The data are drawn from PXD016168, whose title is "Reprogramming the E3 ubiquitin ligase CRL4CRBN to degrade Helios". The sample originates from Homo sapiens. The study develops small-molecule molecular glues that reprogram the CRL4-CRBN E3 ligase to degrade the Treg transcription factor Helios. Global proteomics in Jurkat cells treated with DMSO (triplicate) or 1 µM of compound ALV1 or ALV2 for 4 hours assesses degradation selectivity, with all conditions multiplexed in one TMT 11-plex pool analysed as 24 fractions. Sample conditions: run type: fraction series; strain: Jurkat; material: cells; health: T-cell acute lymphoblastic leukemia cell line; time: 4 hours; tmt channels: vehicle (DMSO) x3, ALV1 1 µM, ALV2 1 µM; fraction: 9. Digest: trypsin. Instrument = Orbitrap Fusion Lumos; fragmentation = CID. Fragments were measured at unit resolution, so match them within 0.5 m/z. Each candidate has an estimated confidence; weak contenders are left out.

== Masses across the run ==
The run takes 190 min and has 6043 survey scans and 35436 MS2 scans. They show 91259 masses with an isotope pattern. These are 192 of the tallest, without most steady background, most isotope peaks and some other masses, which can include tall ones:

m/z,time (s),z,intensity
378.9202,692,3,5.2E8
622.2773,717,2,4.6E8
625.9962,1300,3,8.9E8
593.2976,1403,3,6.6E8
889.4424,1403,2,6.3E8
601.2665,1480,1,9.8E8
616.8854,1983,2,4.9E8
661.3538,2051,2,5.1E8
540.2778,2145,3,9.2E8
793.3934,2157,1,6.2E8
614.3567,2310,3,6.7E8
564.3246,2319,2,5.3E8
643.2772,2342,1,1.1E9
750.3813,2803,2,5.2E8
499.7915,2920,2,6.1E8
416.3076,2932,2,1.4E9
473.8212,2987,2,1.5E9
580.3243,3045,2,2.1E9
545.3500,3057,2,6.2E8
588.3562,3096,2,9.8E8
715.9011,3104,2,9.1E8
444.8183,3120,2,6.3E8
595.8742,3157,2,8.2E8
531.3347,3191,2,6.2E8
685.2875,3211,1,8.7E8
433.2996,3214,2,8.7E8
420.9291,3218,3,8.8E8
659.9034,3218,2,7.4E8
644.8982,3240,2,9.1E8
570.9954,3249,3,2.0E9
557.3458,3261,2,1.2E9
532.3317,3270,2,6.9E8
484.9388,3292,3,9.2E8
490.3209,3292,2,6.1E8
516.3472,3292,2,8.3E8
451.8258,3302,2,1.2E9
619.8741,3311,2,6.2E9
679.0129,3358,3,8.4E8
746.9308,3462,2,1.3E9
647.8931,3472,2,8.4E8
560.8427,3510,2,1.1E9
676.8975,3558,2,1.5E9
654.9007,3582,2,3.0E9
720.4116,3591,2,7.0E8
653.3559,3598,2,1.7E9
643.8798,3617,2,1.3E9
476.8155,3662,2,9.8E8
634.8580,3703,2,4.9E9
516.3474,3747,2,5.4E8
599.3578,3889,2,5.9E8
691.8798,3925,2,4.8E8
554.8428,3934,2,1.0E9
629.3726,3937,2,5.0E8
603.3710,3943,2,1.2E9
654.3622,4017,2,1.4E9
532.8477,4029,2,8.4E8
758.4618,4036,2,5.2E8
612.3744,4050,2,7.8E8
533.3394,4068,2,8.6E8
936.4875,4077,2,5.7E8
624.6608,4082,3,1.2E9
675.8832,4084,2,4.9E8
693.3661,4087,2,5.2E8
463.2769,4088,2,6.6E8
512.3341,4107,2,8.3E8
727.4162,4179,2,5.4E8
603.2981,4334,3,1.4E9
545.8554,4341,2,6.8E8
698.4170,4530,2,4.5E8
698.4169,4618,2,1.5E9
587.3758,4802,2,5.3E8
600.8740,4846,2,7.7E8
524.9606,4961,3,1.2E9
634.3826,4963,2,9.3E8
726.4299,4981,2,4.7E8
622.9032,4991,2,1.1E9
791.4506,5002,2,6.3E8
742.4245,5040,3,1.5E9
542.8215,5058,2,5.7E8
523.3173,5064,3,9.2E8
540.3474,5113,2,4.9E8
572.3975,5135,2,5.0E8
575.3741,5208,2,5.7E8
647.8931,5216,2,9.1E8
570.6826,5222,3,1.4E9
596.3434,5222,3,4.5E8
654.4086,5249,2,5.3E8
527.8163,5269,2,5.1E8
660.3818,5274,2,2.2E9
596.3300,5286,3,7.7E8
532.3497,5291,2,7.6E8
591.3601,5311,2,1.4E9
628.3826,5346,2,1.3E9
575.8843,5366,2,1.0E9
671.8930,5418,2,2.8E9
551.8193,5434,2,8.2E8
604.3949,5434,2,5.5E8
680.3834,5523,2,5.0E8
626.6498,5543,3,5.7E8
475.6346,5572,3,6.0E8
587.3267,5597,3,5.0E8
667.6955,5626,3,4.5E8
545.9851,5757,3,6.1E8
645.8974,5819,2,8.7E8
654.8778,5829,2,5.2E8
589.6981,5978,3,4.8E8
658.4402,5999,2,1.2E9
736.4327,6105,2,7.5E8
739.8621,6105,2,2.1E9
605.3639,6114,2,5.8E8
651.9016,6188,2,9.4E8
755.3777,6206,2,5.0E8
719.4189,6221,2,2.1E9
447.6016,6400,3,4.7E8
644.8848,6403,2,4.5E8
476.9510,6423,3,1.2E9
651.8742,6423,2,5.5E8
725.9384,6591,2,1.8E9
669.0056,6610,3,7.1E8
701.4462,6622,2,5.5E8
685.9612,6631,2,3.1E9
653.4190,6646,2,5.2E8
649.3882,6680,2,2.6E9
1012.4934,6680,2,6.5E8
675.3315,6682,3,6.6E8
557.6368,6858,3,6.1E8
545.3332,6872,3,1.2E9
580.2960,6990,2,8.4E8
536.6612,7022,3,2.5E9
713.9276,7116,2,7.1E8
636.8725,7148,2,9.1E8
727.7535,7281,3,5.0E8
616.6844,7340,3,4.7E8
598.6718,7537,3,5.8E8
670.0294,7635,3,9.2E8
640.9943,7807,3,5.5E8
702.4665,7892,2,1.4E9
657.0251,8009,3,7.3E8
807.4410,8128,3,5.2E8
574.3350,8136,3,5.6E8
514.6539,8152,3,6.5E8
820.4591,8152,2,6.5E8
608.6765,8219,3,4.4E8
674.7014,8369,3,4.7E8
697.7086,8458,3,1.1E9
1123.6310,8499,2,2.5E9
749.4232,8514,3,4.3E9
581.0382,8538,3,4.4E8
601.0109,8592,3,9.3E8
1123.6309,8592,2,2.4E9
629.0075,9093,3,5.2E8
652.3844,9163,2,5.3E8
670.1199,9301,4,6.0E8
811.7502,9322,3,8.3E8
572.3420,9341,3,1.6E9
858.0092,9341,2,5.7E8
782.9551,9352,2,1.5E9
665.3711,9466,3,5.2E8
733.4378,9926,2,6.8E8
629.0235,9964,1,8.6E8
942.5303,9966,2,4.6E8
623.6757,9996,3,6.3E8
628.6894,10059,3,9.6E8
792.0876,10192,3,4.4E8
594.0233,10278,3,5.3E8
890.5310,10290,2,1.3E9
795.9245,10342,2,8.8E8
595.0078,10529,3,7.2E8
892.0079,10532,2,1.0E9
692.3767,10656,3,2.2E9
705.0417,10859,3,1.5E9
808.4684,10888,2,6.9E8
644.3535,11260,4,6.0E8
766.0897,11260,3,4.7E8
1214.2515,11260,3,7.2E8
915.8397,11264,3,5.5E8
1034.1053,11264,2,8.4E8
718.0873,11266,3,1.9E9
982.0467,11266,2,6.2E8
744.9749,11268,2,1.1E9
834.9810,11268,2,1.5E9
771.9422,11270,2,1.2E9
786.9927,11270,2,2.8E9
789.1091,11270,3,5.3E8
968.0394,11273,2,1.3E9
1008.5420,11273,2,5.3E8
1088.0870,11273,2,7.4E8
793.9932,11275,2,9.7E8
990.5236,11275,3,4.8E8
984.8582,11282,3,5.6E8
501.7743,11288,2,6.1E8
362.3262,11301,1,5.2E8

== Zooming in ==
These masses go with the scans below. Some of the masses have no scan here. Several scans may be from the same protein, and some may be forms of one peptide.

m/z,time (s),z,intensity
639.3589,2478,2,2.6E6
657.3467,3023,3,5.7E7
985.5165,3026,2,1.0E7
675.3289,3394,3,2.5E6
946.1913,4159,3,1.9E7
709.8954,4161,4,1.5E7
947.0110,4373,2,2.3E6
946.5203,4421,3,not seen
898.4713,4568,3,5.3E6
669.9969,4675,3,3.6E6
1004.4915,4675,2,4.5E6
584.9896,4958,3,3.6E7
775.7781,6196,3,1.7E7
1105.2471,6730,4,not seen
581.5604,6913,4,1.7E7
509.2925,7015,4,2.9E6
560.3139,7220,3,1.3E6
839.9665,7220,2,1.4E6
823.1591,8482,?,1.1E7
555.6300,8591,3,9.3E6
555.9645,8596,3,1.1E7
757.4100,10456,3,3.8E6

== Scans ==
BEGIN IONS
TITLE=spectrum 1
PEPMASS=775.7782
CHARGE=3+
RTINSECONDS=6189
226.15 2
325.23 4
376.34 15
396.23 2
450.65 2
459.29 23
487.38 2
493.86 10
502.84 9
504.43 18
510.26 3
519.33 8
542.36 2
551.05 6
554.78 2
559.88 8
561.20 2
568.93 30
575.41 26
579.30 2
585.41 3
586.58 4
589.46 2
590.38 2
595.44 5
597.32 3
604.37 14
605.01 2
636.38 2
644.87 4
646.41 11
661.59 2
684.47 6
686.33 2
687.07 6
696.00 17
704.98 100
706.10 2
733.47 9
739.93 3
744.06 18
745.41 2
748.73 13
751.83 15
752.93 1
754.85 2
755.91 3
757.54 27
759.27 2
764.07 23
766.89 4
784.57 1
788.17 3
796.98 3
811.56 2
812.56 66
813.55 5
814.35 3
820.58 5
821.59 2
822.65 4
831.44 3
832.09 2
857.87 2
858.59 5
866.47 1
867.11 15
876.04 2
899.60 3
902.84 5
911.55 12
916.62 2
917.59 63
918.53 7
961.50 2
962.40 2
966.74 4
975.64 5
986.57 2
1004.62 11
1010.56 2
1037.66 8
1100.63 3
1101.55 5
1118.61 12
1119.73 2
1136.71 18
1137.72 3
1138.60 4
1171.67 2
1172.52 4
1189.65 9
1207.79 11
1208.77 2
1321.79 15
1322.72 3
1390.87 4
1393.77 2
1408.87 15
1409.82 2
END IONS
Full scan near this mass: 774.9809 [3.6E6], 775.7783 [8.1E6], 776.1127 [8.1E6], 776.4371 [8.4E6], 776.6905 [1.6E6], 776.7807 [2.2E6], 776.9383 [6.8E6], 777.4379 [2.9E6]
Ion assignments: {"376.34": "y1", "504.43": "y2", "575.41": "y3", "646.41": "y4", "733.47": "y5", "820.58": "y6", "917.59": "y7", "459.29": "y7++", "1004.62": "y8", "502.84": "y8++", "1118.61": "y9", "559.88": "y9++", "1189.65": "y10", "644.87": "y11++", "757.54": "y13++", "585.41": "b3", "684.47": "b4", "812.56": "b5", "1037.66": "b7", "519.33": "b7++", "1136.71": "b8", "568.93": "b8++", "1207.79": "b9", "604.37": "b9++", "1321.79": "b10", "1408.87": "b11", "704.98": "b11++", "796.98": "b13++", "876.04": "b15++", "911.55": "b16++", "975.64": "b17++", "487.38": "y2-NH3", "899.60": "y7-H2O", "1100.63": "y9-H2O", "1390.87": "b11-H2O", "696.00": "b11-H2O++", "867.11": "b15-H2O++", "813.55": "b5 13C", "821.59": "y6 13C", "918.53": "y7 13C", "1137.72": "b8 13C", "1208.77": "b9 13C", "1322.72": "b10 13C", "1409.82": "b11 13C"}
Proposed sequence: (+229.16)-LLEVQPQVANSPSSAAQK(+229.16)
Match confidence: 99%
From: EH domain-binding protein 1 (EHBP1, Q8NDI1)

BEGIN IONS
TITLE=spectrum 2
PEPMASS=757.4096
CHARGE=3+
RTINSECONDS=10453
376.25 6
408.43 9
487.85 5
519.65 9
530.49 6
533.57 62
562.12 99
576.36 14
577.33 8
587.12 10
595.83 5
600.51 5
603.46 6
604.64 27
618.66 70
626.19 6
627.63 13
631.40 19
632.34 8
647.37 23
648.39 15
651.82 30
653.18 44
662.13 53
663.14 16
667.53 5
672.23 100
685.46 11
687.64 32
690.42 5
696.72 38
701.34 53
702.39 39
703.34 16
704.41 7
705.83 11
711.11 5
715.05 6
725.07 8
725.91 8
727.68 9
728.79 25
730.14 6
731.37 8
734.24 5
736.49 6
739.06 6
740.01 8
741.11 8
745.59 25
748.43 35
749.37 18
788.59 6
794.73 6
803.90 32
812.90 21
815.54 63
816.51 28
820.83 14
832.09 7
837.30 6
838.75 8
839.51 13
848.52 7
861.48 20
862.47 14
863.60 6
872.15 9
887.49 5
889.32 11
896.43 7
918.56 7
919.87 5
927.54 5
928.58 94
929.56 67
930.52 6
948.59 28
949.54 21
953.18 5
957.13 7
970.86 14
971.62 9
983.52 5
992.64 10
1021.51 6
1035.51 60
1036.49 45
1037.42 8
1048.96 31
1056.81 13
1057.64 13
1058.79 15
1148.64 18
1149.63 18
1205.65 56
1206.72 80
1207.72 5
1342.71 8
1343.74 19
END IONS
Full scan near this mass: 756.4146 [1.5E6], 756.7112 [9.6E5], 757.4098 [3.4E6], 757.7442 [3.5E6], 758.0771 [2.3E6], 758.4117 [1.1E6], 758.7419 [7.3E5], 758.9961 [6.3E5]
Ion assignments: {"576.36": "y4", "647.37": "y5", "748.43": "y6", "861.48": "y7", "948.59": "y8", "1035.51": "y9", "1148.64": "y10", "1205.65": "y11", "1342.71": "y12", "672.23": "y12++", "728.79": "y13++", "820.83": "y15++", "631.40": "b4", "815.54": "b6", "408.43": "b6++", "928.58": "b7", "533.57": "b8++", "562.12": "b9++", "618.66": "b10++", "662.13": "b11++", "1048.96": "b18++", "731.37": "y6-NH3", "685.46": "b5-NH3", "632.34": "b4 13C", "749.37": "y6 13C", "816.51": "b6 13C", "862.47": "y7 13C", "929.56": "b7 13C", "949.54": "y8 13C", "1036.49": "y9 13C"}
Proposed sequence: (+229.16)-NSAEAIIHGLSSLTAC(+57.02)QLR
Match confidence: 99%
From: Telomeric repeat-binding factor 1 (TERF1, P54274)

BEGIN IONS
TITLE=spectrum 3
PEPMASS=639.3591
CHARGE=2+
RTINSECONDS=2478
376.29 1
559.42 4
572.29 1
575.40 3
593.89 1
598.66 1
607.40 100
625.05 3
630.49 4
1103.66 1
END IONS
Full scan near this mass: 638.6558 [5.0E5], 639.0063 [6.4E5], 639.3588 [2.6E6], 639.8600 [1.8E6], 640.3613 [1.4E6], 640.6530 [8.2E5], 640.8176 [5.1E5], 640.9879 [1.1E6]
Ion assignments: {"559.42": "y5", "572.29": "b3", "1103.66": "b8", "630.49": "precursor-H2O++"}
Proposed sequence: (+229.16)-VNEM(+15.99)SAILR
Match confidence: 90%
From: BLOC-1-related complex subunit 5 (BORCS5, Q969J3)

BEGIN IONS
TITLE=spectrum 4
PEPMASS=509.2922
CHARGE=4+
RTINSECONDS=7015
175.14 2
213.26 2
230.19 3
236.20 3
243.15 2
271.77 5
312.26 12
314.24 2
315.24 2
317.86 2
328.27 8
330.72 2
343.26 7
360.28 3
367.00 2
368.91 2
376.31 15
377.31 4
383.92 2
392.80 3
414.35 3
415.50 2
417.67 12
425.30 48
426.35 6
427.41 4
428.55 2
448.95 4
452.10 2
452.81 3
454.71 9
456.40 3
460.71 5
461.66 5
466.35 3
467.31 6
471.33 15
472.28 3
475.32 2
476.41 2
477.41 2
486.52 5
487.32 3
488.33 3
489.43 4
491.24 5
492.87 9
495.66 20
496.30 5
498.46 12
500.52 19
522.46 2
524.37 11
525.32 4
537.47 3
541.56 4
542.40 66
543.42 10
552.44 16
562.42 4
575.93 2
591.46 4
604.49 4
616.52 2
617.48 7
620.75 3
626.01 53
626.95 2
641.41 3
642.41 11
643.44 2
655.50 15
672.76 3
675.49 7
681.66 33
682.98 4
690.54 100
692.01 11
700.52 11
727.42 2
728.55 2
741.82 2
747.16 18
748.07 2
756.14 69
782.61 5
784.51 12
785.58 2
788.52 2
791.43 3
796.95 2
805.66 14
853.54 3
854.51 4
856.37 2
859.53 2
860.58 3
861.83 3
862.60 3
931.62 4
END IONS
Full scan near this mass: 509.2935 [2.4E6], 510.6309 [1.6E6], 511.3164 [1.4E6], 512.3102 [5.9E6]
Ion assignments: {"175.14": "y1", "312.26": "y2", "425.30": "y3", "524.37": "y4", "853.54": "y7", "495.66": "y8++", "552.44": "y9++", "626.01": "y10++", "417.67": "y10+++", "690.54": "y11++", "498.46": "y12+++", "343.26": "b1", "471.33": "b2", "542.40": "b3", "655.50": "b4", "328.27": "b4++", "784.51": "b5", "931.62": "b6", "692.01": "b10++", "756.14": "b11++", "805.66": "b12++", "747.16": "y12++ or b11-H2O++", "426.35": "y3 13C", "472.28": "b2 13C", "543.42": "b3 13C", "785.58": "b5 13C"}
Proposed sequence: (+229.16)-LQALEFLHSNQVIHR
Match confidence: 99%
From: Serine/threonine-protein kinase PAK 1 (PAK1, Q13153)

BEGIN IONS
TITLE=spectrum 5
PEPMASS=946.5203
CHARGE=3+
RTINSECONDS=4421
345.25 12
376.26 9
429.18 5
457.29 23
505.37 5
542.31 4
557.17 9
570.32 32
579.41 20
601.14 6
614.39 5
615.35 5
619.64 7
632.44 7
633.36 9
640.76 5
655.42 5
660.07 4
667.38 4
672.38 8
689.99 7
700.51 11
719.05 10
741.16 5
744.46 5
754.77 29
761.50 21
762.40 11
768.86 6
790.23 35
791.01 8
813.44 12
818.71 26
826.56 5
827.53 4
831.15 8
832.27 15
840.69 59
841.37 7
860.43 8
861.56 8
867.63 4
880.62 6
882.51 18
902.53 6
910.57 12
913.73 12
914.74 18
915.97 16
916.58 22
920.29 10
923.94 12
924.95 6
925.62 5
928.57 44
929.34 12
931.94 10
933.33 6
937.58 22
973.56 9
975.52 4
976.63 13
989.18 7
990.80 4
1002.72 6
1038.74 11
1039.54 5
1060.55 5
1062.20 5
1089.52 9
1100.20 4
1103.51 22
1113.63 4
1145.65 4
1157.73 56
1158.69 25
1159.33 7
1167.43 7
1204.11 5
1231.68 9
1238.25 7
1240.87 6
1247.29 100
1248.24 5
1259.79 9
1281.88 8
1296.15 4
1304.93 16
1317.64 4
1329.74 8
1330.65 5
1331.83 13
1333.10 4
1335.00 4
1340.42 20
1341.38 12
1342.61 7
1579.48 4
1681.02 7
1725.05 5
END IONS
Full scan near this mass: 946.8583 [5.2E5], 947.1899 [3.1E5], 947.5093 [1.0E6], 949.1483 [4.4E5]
Ion assignments: {"376.26": "y1", "632.44": "y3", "761.50": "y4", "860.43": "y5", "973.56": "y6", "1060.55": "y7", "1157.73": "y8", "579.41": "y8++", "1329.74": "y10", "1725.05": "y15", "1089.52": "y19++", "1247.29": "y22++", "345.25": "b1", "913.73": "b6", "457.29": "b6++", "1113.63": "b8", "557.17": "b8++", "655.42": "b10++", "754.77": "b13++", "790.23": "b14++", "1681.02": "b15", "840.69": "b15++", "1103.51": "b20++", "1231.68": "b22++", "614.39": "y3-H2O", "744.46": "y4-NH3", "923.94": "b17-H2O++", "762.40": "y4 13C", "1158.69": "y8 13C", "1330.65": "y10 13C"}
Proposed sequence: (+229.16)-N(+0.98)SVERPAEPVAGAATPSLVEQQK(+229.16)
Match confidence: 98%
From: Death-inducer obliterator 1 (DIDO1, Q9BTC0)

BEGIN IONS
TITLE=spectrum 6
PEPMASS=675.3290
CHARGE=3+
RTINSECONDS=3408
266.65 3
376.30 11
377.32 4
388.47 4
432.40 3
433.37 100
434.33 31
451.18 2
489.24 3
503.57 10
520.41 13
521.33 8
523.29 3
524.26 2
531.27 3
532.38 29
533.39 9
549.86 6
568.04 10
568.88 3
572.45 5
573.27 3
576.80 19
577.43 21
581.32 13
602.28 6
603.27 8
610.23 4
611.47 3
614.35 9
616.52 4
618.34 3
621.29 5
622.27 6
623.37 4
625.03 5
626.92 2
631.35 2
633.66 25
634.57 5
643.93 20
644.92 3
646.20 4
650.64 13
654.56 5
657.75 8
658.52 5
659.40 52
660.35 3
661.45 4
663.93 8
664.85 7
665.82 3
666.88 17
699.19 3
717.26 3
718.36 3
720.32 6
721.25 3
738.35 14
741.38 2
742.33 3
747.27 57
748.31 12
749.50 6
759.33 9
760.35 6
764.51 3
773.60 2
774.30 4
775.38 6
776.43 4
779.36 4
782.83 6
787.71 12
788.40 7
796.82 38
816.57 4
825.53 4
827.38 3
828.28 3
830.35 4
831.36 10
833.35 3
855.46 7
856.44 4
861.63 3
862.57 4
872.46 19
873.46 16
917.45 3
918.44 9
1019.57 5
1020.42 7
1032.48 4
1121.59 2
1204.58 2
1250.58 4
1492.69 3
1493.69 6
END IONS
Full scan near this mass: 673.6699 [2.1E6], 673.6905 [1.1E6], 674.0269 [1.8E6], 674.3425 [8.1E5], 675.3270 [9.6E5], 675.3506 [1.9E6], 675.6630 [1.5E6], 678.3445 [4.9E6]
Ion assignments: {"376.30": "y1", "433.37": "y2", "532.38": "y3", "661.45": "y4", "775.38": "y5", "503.57": "y7++", "576.80": "y8++", "633.66": "y9++", "1493.69": "y11", "531.27": "b5", "646.20": "b6", "759.33": "b7", "872.46": "b8", "1019.57": "b9", "1492.69": "b13", "796.82": "b14++", "568.04": "y8-H2O++", "741.38": "b7-H2O", "742.33": "b7-NH3", "747.27": "y11++ or b13++", "377.32": "y1 13C", "434.33": "y2 13C", "533.39": "y3 13C", "776.43": "y5 13C"}
Proposed sequence: VNDSDDLIM(+15.99)TENEVGK(+229.16)
Match confidence: 99%
From: Death-inducer obliterator 1 (DIDO1, Q9BTC0)

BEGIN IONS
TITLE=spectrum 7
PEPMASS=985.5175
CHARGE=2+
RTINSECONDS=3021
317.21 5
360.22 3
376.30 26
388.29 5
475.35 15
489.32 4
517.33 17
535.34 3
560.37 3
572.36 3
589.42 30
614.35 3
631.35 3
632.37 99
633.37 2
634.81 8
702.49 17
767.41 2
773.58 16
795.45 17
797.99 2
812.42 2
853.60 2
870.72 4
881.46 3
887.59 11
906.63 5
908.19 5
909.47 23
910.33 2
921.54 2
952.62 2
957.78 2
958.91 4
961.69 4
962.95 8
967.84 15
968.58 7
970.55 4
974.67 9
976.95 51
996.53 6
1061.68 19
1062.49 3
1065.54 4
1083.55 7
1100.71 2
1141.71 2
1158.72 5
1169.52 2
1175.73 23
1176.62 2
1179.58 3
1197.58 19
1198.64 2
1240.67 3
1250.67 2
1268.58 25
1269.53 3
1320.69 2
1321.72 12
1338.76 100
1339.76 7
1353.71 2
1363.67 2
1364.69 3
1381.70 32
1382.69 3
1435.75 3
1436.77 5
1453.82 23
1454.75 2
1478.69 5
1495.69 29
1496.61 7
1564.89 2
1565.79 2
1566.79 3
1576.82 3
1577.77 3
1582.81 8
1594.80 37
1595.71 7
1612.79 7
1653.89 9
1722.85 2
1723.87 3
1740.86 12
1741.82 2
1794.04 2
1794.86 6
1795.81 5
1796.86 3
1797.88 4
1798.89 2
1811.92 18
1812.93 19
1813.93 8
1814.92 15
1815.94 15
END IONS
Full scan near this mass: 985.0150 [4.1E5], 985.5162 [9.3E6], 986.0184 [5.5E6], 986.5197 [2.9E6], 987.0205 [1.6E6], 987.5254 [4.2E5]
Ion assignments: {"376.30": "y1", "475.35": "y2", "589.42": "y3", "702.49": "y4", "773.58": "y5", "887.59": "y6", "974.67": "y7", "1061.68": "y8", "1175.73": "y9", "1338.76": "y10", "1453.82": "y11", "1582.81": "y12", "1653.89": "y13", "317.21": "b1", "388.29": "b2", "517.33": "b3", "632.37": "b4", "795.45": "b5", "909.47": "b6", "996.53": "b7", "1083.55": "b8", "1197.58": "b9", "1268.58": "b10", "1381.70": "b11", "1495.69": "b12", "1594.80": "b13", "572.36": "y3-NH3", "1158.72": "y9-NH3", "1320.69": "y10-H2O", "1321.72": "y10-NH3", "1435.75": "y11-H2O", "1436.77": "y11-NH3", "1564.89": "y12-H2O", "1565.79": "y12-NH3", "614.35": "b4-H2O", "1065.54": "b8-H2O", "1179.58": "b9-H2O", "1250.67": "b10-H2O", "1363.67": "b11-H2O", "1364.69": "b11-NH3", "1478.69": "b12-NH3", "1576.82": "b13-H2O", "1577.77": "b13-NH3", "360.22": "a2", "489.32": "a3", "767.41": "a5", "881.46": "a6", "968.58": "a7", "1240.67": "a10", "1353.71": "a11", "1566.79": "a13", "976.95": "precursor-H2O++", "633.37": "b4 13C", "910.33": "b6 13C", "1062.49": "y8 13C", "1176.62": "y9 13C", "1198.64": "b9 13C", "1269.53": "b10 13C", "1339.76": "y10 13C", "1382.69": "b11 13C", "1454.75": "y11 13C", "1496.61": "b12 13C", "1595.71": "b13 13C"}
Proposed sequence: (+229.16)-SAEDYNSSNALNVK(+229.16)
Match confidence: 99%
From: Serine/threonine-protein kinase PAK 1 (PAK1, Q13153)

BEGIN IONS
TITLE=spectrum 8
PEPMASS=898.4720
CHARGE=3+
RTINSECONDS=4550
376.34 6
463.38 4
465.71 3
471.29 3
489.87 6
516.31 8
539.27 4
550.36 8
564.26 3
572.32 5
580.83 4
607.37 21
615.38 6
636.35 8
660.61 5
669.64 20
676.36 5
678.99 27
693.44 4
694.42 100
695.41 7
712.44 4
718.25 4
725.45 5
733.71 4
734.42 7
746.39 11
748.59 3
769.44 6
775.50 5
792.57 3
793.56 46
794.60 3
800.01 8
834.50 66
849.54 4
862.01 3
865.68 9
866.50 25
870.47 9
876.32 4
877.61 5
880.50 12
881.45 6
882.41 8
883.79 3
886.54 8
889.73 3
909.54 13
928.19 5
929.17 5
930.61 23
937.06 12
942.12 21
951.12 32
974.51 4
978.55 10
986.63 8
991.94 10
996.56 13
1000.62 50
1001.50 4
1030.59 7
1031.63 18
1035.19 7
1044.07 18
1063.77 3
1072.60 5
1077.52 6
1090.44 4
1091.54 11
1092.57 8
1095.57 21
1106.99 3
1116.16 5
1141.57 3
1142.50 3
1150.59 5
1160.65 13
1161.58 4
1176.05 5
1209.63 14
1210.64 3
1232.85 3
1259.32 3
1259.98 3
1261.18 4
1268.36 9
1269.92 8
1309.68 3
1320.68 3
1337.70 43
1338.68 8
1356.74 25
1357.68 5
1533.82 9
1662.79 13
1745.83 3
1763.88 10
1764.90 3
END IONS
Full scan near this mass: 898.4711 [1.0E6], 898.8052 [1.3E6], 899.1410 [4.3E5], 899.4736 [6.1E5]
Ion assignments: {"376.34": "y1", "463.38": "y2", "550.36": "y3", "607.37": "y4", "694.42": "y5", "793.56": "y6", "930.61": "y7", "1031.63": "y8", "516.31": "y8++", "1160.65": "y9", "580.83": "y9++", "1356.74": "y11", "678.99": "y11++", "800.01": "y13++", "849.54": "y14++", "974.51": "y16++", "1176.05": "y20++", "615.38": "b4", "746.39": "b5", "909.54": "b6", "996.56": "b7", "1095.57": "b8", "1209.63": "b9", "1337.70": "b10", "669.64": "b10++", "1533.82": "b12", "1662.79": "b13", "1763.88": "b14", "951.12": "b15++", "1000.62": "b16++", "1044.07": "b17++", "1072.60": "b18++", "1116.16": "b19++", "775.50": "y6-H2O", "978.55": "b7-H2O", "1320.68": "b10-NH3", "942.12": "b15-H2O++", "695.41": "y5 13C", "794.60": "y6 13C", "1161.58": "y9 13C", "1210.64": "b9 13C", "1338.68": "b10 13C", "1357.68": "y11 13C", "1764.90": "b14 13C"}
Proposed sequence: (+229.16)-LGTNMYSVNQPVETHVSGSSK(+229.16)
Match confidence: 99%
From: Protein OSCP1 (OSCP1, Q8WVF1)

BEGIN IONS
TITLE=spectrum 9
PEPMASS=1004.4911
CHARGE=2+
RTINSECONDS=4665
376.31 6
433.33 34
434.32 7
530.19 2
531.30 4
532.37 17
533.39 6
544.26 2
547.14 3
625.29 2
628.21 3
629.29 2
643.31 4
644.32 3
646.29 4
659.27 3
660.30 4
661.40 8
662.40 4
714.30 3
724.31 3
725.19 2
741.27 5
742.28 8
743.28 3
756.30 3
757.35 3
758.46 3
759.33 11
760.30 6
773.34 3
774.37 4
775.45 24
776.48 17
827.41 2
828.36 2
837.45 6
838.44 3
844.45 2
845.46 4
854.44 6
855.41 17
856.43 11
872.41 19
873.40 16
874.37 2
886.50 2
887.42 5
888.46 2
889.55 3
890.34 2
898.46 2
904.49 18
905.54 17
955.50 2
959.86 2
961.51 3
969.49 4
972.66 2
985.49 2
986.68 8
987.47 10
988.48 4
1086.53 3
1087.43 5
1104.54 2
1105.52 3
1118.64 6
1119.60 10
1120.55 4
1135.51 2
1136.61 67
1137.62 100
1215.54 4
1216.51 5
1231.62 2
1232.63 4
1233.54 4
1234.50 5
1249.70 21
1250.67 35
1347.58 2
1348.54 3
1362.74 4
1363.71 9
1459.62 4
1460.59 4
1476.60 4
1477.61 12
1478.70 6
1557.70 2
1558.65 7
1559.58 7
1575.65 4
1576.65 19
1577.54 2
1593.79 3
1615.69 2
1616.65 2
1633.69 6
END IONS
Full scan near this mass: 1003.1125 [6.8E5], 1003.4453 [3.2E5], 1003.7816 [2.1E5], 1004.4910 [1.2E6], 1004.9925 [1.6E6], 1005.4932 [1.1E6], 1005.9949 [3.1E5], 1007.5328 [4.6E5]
Relative to scan 6, this peptide measures about 16.00 Da lighter. The peaks in common include scan 6's b6, b7, b8, y1, y2, y3, y4 and y5. Moved by the same mass: that scan's b13 to 1476.60, y11 to 1477.61.
Ion assignments: {"376.31": "y1", "433.33": "y2", "532.37": "y3", "661.40": "y4", "775.45": "y5", "904.49": "y6", "1136.61": "y8", "1249.70": "y9", "1362.74": "y10", "1477.61": "y11", "531.30": "b5", "646.29": "b6", "759.33": "b7", "872.41": "b8", "1104.54": "b10", "1233.54": "b11", "1347.58": "b12", "1476.60": "b13", "1575.65": "b14", "643.31": "y4-H2O", "757.35": "y5-H2O", "758.46": "y5-NH3", "886.50": "y6-H2O", "887.42": "y6-NH3", "987.47": "y7-H2O", "1118.64": "y8-H2O", "1119.60": "y8-NH3", "1231.62": "y9-H2O", "1232.63": "y9-NH3", "628.21": "b6-H2O", "741.27": "b7-H2O", "742.28": "b7-NH3", "854.44": "b8-H2O", "855.41": "b8-NH3", "985.49": "b9-H2O", "1086.53": "b10-H2O", "1087.43": "b10-NH3", "1215.54": "b11-H2O", "1216.51": "b11-NH3", "1459.62": "b13-NH3", "1557.70": "b14-H2O", "1558.65": "b14-NH3", "1615.69": "b15-NH3", "434.32": "y2 13C", "533.39": "y3 13C", "662.40": "y4 13C", "743.28": "b7-NH3 13C", "760.30": "b7 13C", "856.43": "b8-NH3 13C", "888.46": "y6-NH3 13C", "1120.55": "y8-NH3 13C", "1460.59": "b13-NH3 13C", "1478.70": "y11 13C", "1559.58": "b14-NH3 13C", "1616.65": "b15-NH3 13C"}
Proposed sequence: VNDSDDLIMTENEVGK(+229.16)
Match confidence: 99%
From: Death-inducer obliterator 1 (DIDO1, Q9BTC0)

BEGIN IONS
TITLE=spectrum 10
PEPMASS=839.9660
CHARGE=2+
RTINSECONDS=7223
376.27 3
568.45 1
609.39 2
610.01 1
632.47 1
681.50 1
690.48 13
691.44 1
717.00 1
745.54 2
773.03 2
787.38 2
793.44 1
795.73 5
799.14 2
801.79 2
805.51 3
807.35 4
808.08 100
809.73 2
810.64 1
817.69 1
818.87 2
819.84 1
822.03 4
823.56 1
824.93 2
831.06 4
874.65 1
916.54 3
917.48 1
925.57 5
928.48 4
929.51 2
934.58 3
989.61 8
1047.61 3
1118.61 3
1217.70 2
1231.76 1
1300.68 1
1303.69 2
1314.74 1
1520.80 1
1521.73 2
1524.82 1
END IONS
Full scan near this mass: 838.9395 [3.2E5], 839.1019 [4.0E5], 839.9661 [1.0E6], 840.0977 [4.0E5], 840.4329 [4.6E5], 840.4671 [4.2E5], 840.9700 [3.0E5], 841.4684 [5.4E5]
Ion assignments: {"376.27": "y1", "690.48": "y3", "805.51": "y4", "934.58": "y5", "1047.61": "y6", "1118.61": "y7", "632.47": "b4", "745.54": "b5", "989.61": "b7", "1303.69": "b9", "787.38": "y4-H2O", "916.54": "y5-H2O", "831.06": "precursor-H2O++", "691.44": "y3 13C"}
Proposed sequence: (+229.16)-AM(+15.99)LAIEDWQK(+229.16)
Match confidence: 99%
From: EH domain-binding protein 1 (EHBP1, Q8NDI1) (or a close relative)

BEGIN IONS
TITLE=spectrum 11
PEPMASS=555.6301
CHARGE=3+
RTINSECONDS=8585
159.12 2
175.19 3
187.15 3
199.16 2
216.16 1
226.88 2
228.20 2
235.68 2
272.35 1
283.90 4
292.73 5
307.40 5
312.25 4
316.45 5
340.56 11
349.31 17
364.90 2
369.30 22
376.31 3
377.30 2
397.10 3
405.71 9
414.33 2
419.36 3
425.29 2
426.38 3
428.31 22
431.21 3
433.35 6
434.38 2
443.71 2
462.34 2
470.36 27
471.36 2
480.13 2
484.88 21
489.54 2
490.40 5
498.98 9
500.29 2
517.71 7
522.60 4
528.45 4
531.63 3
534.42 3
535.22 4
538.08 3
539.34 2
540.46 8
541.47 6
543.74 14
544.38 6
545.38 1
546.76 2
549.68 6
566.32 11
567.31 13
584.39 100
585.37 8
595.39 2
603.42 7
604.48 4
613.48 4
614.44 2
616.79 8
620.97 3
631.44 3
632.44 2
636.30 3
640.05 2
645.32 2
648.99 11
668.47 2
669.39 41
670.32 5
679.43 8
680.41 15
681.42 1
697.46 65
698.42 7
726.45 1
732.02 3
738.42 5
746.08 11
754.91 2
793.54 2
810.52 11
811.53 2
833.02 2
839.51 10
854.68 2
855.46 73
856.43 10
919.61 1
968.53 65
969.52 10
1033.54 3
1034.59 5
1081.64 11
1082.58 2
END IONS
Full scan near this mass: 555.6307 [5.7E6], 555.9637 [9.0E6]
Ion assignments: {"175.19": "y1", "312.25": "y2", "369.30": "y3", "470.36": "y4", "584.39": "y5", "292.73": "y5++", "697.46": "y6", "810.52": "y7", "405.71": "y7++", "498.98": "y8++", "540.46": "b2", "669.39": "b3", "855.46": "b4", "428.31": "b4++", "968.53": "b5", "484.88": "b5++", "1081.64": "b6", "648.99": "b8++", "746.08": "b10++", "566.32": "y5-H2O", "567.31": "y5-NH3", "679.43": "y6-H2O", "680.41": "y6-NH3", "349.31": "a1 or y6++", "159.12": "immonium W", "471.36": "y4 13C", "585.37": "y5 13C", "670.32": "b3 13C", "681.42": "y6-NH3 13C", "698.42": "y6 13C", "811.53": "y7 13C", "856.43": "b4 13C", "969.52": "b5 13C", "1082.58": "b6 13C"}
Proposed sequence: (+229.16)-FYEWLINTGHR
Match confidence: 99%
From: TBCC domain-containing protein 1 (TBCCD1, Q9NVR7)

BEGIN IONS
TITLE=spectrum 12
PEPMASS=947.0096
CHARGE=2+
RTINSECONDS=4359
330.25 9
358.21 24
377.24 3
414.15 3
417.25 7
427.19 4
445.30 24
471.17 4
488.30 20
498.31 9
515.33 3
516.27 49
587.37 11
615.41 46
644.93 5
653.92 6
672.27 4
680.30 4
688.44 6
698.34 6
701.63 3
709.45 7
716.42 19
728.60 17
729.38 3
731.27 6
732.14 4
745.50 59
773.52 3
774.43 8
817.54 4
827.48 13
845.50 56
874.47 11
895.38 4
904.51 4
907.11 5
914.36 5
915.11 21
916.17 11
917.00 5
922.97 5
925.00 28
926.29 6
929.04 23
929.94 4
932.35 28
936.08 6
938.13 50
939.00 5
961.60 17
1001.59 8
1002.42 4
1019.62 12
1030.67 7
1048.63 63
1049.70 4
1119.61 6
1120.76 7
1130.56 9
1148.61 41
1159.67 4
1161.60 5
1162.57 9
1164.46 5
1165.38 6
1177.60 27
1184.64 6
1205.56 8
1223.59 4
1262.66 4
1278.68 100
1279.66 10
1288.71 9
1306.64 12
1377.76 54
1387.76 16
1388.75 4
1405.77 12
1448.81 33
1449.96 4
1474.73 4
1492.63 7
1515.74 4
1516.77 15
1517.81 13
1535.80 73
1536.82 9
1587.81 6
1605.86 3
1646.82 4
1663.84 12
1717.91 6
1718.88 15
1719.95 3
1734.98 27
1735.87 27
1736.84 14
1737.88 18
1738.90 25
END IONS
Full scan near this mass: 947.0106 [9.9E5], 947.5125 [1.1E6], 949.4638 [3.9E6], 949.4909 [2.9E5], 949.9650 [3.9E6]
Ion assignments: {"587.37": "y5", "745.50": "y7", "874.47": "y8", "961.60": "y9", "1048.63": "y10", "1177.60": "y11", "1278.68": "y12", "1377.76": "y13", "1448.81": "y14", "1535.80": "y15", "358.21": "b1", "445.30": "b2", "516.27": "b3", "615.41": "b4", "716.42": "b5", "845.50": "b6", "1019.62": "b8", "1148.61": "b9", "1205.56": "b10", "1306.64": "b11", "1405.77": "b12", "1492.63": "b13", "1605.86": "b14", "1718.88": "b15", "1030.67": "y10-H2O", "1159.67": "y11-H2O", "427.19": "b2-H2O", "498.31": "b3-H2O", "698.34": "b5-H2O", "827.48": "b6-H2O", "1001.59": "b8-H2O", "1130.56": "b9-H2O", "1288.71": "b11-H2O", "1387.76": "b12-H2O", "1474.73": "b13-H2O", "1587.81": "b14-H2O", "330.25": "a1", "417.25": "a2", "817.54": "a6", "904.51": "a7", "488.30": "a3 or y4", "938.13": "precursor-H2O++", "1002.42": "b8-H2O 13C", "1049.70": "y10 13C", "1279.66": "y12 13C", "1449.96": "y14 13C", "1536.82": "y15 13C", "1719.95": "b15 13C"}
Proposed sequence: (+229.16)-QSAVTESSEGTVSLLR
Match confidence: 99%
From: Telomeric repeat-binding factor 1 (TERF1, P54274)

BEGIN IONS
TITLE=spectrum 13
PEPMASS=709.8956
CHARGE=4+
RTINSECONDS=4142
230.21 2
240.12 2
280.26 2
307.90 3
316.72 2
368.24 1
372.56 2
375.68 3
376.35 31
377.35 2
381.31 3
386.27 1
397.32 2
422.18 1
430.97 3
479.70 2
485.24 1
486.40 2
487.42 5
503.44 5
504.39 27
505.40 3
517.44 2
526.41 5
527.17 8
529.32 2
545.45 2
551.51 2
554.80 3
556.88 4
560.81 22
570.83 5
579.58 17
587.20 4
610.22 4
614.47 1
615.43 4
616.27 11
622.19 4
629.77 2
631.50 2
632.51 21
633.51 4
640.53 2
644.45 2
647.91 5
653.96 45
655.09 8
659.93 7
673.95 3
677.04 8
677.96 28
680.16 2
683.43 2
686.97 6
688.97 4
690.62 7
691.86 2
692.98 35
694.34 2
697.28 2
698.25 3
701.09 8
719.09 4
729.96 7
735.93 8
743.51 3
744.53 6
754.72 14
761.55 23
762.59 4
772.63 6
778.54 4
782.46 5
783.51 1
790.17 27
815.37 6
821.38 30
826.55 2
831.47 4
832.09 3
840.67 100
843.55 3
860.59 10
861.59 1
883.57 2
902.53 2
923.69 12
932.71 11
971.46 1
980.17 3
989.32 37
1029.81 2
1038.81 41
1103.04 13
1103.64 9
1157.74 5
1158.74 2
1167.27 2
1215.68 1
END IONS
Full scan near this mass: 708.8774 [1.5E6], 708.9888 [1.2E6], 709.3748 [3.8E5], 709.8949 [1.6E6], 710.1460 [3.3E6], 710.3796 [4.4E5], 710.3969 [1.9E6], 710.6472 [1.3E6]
Compared with scan 5, the neutral mass is about 0.99 Da lighter. Recurring here: scan 5's b15++, b20++, y1, y3, y4, y5, y8 and y8++.
Ion assignments: {"376.35": "y1", "504.39": "y2", "632.51": "y3", "761.55": "y4", "381.31": "y4++", "860.59": "y5", "1157.74": "y8", "579.58": "y8++", "701.09": "y11++", "556.88": "b8++", "690.62": "b11++", "719.09": "b12++", "754.72": "b13++", "790.17": "b14++", "840.67": "b15++", "932.71": "b17++", "989.32": "b18++", "1038.81": "b19++", "1103.04": "b20++", "615.43": "y3-NH3", "743.51": "y4-H2O", "744.53": "y4-NH3", "843.55": "y5-NH3", "923.69": "b17-H2O++", "377.35": "y1 13C", "505.40": "y2 13C", "633.51": "y3 13C", "762.59": "y4 13C", "861.59": "y5 13C", "1158.74": "y8 13C"}
Proposed sequence: (+229.16)-NSVERPAEPVAGAATPSLVEQQK(+229.16)
Match confidence: 99%
From: Death-inducer obliterator 1 (DIDO1, Q9BTC0)

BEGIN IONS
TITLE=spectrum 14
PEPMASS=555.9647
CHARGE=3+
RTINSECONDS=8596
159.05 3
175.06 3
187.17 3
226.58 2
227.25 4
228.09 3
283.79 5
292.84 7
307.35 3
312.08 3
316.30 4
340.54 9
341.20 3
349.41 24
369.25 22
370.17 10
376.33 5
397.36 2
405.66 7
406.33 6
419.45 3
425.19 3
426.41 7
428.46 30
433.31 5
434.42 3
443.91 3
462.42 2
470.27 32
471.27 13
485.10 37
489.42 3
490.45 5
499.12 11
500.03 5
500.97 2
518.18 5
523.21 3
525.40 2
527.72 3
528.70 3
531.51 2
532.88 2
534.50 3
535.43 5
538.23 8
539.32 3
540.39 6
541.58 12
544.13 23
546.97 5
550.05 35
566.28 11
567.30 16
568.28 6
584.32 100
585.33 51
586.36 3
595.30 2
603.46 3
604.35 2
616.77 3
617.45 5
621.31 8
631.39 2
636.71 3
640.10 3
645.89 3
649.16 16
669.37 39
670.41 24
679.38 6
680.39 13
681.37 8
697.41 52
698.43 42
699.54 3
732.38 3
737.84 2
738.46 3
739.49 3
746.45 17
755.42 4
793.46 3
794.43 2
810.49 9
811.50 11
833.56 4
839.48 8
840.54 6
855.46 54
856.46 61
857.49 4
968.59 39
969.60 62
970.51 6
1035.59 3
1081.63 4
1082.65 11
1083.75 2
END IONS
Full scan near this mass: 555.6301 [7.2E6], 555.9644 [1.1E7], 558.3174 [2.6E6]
Ion assignments: {"175.06": "y1", "369.25": "y3", "470.27": "y4", "584.32": "y5", "697.41": "y6", "349.41": "y6++", "810.49": "y7", "499.12": "y8++", "540.39": "b2", "669.37": "b3", "855.46": "b4", "428.46": "b4++", "968.59": "b5", "485.10": "b5++", "1081.63": "b6", "541.58": "b6++", "649.16": "b8++", "566.28": "y5-H2O", "567.30": "y5-NH3", "680.39": "y6-NH3", "550.05": "precursor-H2O+++", "159.05": "immonium W", "471.27": "y4 13C", "568.28": "y5-NH3 13C", "585.33": "y5 13C"}
Proposed sequence: (+229.16)-FYEWLINTGHR selected as M+1
Match confidence: 99%
From: TBCC domain-containing protein 1 (TBCCD1, Q9NVR7)

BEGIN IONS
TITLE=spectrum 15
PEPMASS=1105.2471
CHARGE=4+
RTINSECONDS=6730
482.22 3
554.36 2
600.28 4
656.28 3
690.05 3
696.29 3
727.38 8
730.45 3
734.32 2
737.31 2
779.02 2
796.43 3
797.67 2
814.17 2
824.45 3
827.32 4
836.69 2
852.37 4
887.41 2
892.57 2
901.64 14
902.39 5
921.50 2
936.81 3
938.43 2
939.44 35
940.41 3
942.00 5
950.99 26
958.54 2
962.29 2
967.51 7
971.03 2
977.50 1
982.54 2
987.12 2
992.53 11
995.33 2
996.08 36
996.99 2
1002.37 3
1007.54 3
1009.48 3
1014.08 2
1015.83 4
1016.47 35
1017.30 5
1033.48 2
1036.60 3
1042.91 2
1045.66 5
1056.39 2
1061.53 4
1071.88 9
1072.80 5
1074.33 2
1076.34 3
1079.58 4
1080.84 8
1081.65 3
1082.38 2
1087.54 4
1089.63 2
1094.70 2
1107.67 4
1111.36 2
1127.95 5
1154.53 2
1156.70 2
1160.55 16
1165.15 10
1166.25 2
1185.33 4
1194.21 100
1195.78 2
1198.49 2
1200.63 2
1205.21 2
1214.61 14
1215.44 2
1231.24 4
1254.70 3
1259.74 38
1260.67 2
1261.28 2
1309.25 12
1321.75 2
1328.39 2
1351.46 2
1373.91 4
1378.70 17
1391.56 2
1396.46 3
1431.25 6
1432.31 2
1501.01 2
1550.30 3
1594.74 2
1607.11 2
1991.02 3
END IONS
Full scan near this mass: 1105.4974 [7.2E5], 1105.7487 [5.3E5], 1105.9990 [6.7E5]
Ion assignments: {"600.28": "y5", "982.54": "y9", "1378.70": "y13", "690.05": "y13++", "1991.02": "y19", "996.08": "y19++", "1045.66": "y20++", "1194.21": "y23++", "1259.74": "y24++", "1309.25": "y25++", "1373.91": "y26++", "1431.25": "y27++", "1550.30": "y29++", "1160.55": "y33+++", "482.22": "b2", "656.28": "b4", "727.38": "b5", "939.44": "b7", "1036.60": "b8", "1107.67": "b9", "901.64": "b15++", "950.99": "b16++", "1165.15": "b20++", "1214.61": "b21++", "921.50": "b7-H2O", "730.45": "b13-H3PO4++", "852.37": "b15-H3PO4++", "967.51": "b17-H3PO4++", "1079.58": "a9", "1071.88": "y31-H3PO4+++ or y21-H2O++", "940.41": "b7 13C"}
Proposed sequence: (+229.16)-HDSSAPDPAPDS(+79.97)ADEVMPEAVPEVASEPGLESASHPNVDR
Match confidence: 95%
From: Death-inducer obliterator 1 (DIDO1, Q9BTC0)

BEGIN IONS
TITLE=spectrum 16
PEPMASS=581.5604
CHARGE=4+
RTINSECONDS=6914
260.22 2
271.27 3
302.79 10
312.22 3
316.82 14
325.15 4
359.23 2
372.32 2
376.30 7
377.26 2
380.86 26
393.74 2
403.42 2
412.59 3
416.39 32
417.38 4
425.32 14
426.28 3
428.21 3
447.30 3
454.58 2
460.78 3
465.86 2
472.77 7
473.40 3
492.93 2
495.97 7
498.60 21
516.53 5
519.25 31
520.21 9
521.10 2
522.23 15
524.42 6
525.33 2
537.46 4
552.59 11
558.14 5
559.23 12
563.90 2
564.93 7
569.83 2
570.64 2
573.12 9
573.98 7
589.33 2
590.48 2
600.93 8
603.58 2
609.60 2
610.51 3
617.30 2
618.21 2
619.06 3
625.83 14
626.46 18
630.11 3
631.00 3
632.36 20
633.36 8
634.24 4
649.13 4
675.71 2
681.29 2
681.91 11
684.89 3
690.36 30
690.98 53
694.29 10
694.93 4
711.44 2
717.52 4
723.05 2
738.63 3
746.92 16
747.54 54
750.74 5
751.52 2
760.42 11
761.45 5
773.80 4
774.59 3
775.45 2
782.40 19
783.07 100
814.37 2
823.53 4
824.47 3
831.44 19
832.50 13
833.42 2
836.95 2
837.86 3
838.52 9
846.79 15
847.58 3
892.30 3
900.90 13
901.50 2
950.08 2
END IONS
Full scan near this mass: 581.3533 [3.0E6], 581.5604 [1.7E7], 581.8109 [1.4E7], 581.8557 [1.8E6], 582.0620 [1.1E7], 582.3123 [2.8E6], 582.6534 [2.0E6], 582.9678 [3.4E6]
Relative to scan 4, the neutral mass is about 289.07 Da heavier. Shared peaks include that scan's y2, y3, y4, y9++, y10++, y11++ and y12+++. Moved by the same mass, divided by the ion's charge: scan 4's b1 to 632.36 (b3 here), b2 to 760.42 (b4 here), b3 to 831.44 (b5 here), b11++ to 900.90 (b13++ here).
Ion assignments: {"312.22": "y2", "425.32": "y3", "524.42": "y4", "552.59": "y9++", "625.83": "y10++", "690.36": "y11++", "746.92": "y12++", "498.60": "y12+++", "782.40": "y13++", "522.23": "y13+++", "846.79": "y14++", "519.25": "b2", "632.36": "b3", "316.82": "b3++", "760.42": "b4", "380.86": "b4++", "831.44": "b5", "416.39": "b5++", "900.90": "b13++", "426.28": "y3 13C", "520.21": "b2 13C", "525.33": "y4 13C", "633.36": "b3 13C", "761.45": "b4 13C", "832.50": "b5 13C"}
Proposed sequence: (+229.16)-EC(+57.02)LQALEFLHSNQVIHR
Match confidence: 99%
From: Serine/threonine-protein kinase PAK 1 (PAK1, Q13153)

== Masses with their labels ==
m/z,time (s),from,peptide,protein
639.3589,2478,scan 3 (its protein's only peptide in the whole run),(+229.16)-VNEM(+15.99)SAILR,BORCS5 (rests on one peptide)
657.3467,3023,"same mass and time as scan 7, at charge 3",(+229.16)-SAEDYNSSNALNVK(+229.16),PAK1
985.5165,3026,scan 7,(+229.16)-SAEDYNSSNALNVK(+229.16),PAK1
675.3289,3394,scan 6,VNDSDDLIM(+15.99)TENEVGK(+229.16),DIDO1
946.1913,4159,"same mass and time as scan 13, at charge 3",(+229.16)-NSVERPAEPVAGAATPSLVEQQK(+229.16),DIDO1
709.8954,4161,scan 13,(+229.16)-NSVERPAEPVAGAATPSLVEQQK(+229.16),DIDO1
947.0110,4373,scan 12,(+229.16)-QSAVTESSEGTVSLLR,TERF1
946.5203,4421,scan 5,(+229.16)-N(+0.98)SVERPAEPVAGAATPSLVEQQK(+229.16),DIDO1
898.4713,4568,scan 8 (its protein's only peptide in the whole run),(+229.16)-LGTNMYSVNQPVETHVSGSSK(+229.16),OSCP1 (rests on one peptide)
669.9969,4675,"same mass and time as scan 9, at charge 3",VNDSDDLIMTENEVGK(+229.16),DIDO1
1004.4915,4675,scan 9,VNDSDDLIMTENEVGK(+229.16),DIDO1
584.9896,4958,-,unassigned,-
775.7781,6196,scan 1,(+229.16)-LLEVQPQVANSPSSAAQK(+229.16),EHBP1
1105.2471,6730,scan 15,(+229.16)-HDSSAPDPAPDS(+79.97)ADEVMPEAVPEVASEPGLESASHPNVDR,DIDO1
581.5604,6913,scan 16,(+229.16)-EC(+57.02)LQALEFLHSNQVIHR,PAK1
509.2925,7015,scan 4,(+229.16)-LQALEFLHSNQVIHR,PAK1
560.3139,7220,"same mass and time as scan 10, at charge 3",(+229.16)-AM(+15.99)LAIEDWQK(+229.16),EHBP1 (or a close relative)
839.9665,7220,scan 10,(+229.16)-AM(+15.99)LAIEDWQK(+229.16),EHBP1 (or a close relative)
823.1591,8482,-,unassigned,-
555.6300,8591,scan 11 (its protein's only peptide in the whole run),(+229.16)-FYEWLINTGHR,TBCCD1 (rests on one peptide)
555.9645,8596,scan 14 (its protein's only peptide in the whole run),(+229.16)-FYEWLINTGHR selected as M+1,TBCCD1 (rests on one peptide)
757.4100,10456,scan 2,(+229.16)-NSAEAIIHGLSSLTAC(+57.02)QLR,TERF1

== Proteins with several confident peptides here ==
- Scans 1 and 10: 2 peptides of EH domain-binding protein 1 (EHBP1, Q8NDI1). These scans cover residues 954-971 and 1158-1167 of its 1231 residues. 1 of the peptides could also come from a close relative.
- Scans 2 and 12: 2 peptides of Telomeric repeat-binding factor 1 (TERF1, P54274). These scans cover residues 103-121 and 301-316 of its 439 residues.
- Scans 4, 7 and 16: 3 peptides of Serine/threonine-protein kinase PAK 1 (PAK1, Q13153). These scans cover residues 149-162 and 372-388 of its 545 residues.
- Scans 5, 6, 9, 13 and 15: 3 peptides of Death-inducer obliterator 1 (DIDO1, Q9BTC0). These scans cover residues 686-701, 887-926 and 1455-1477 of its 2240 residues.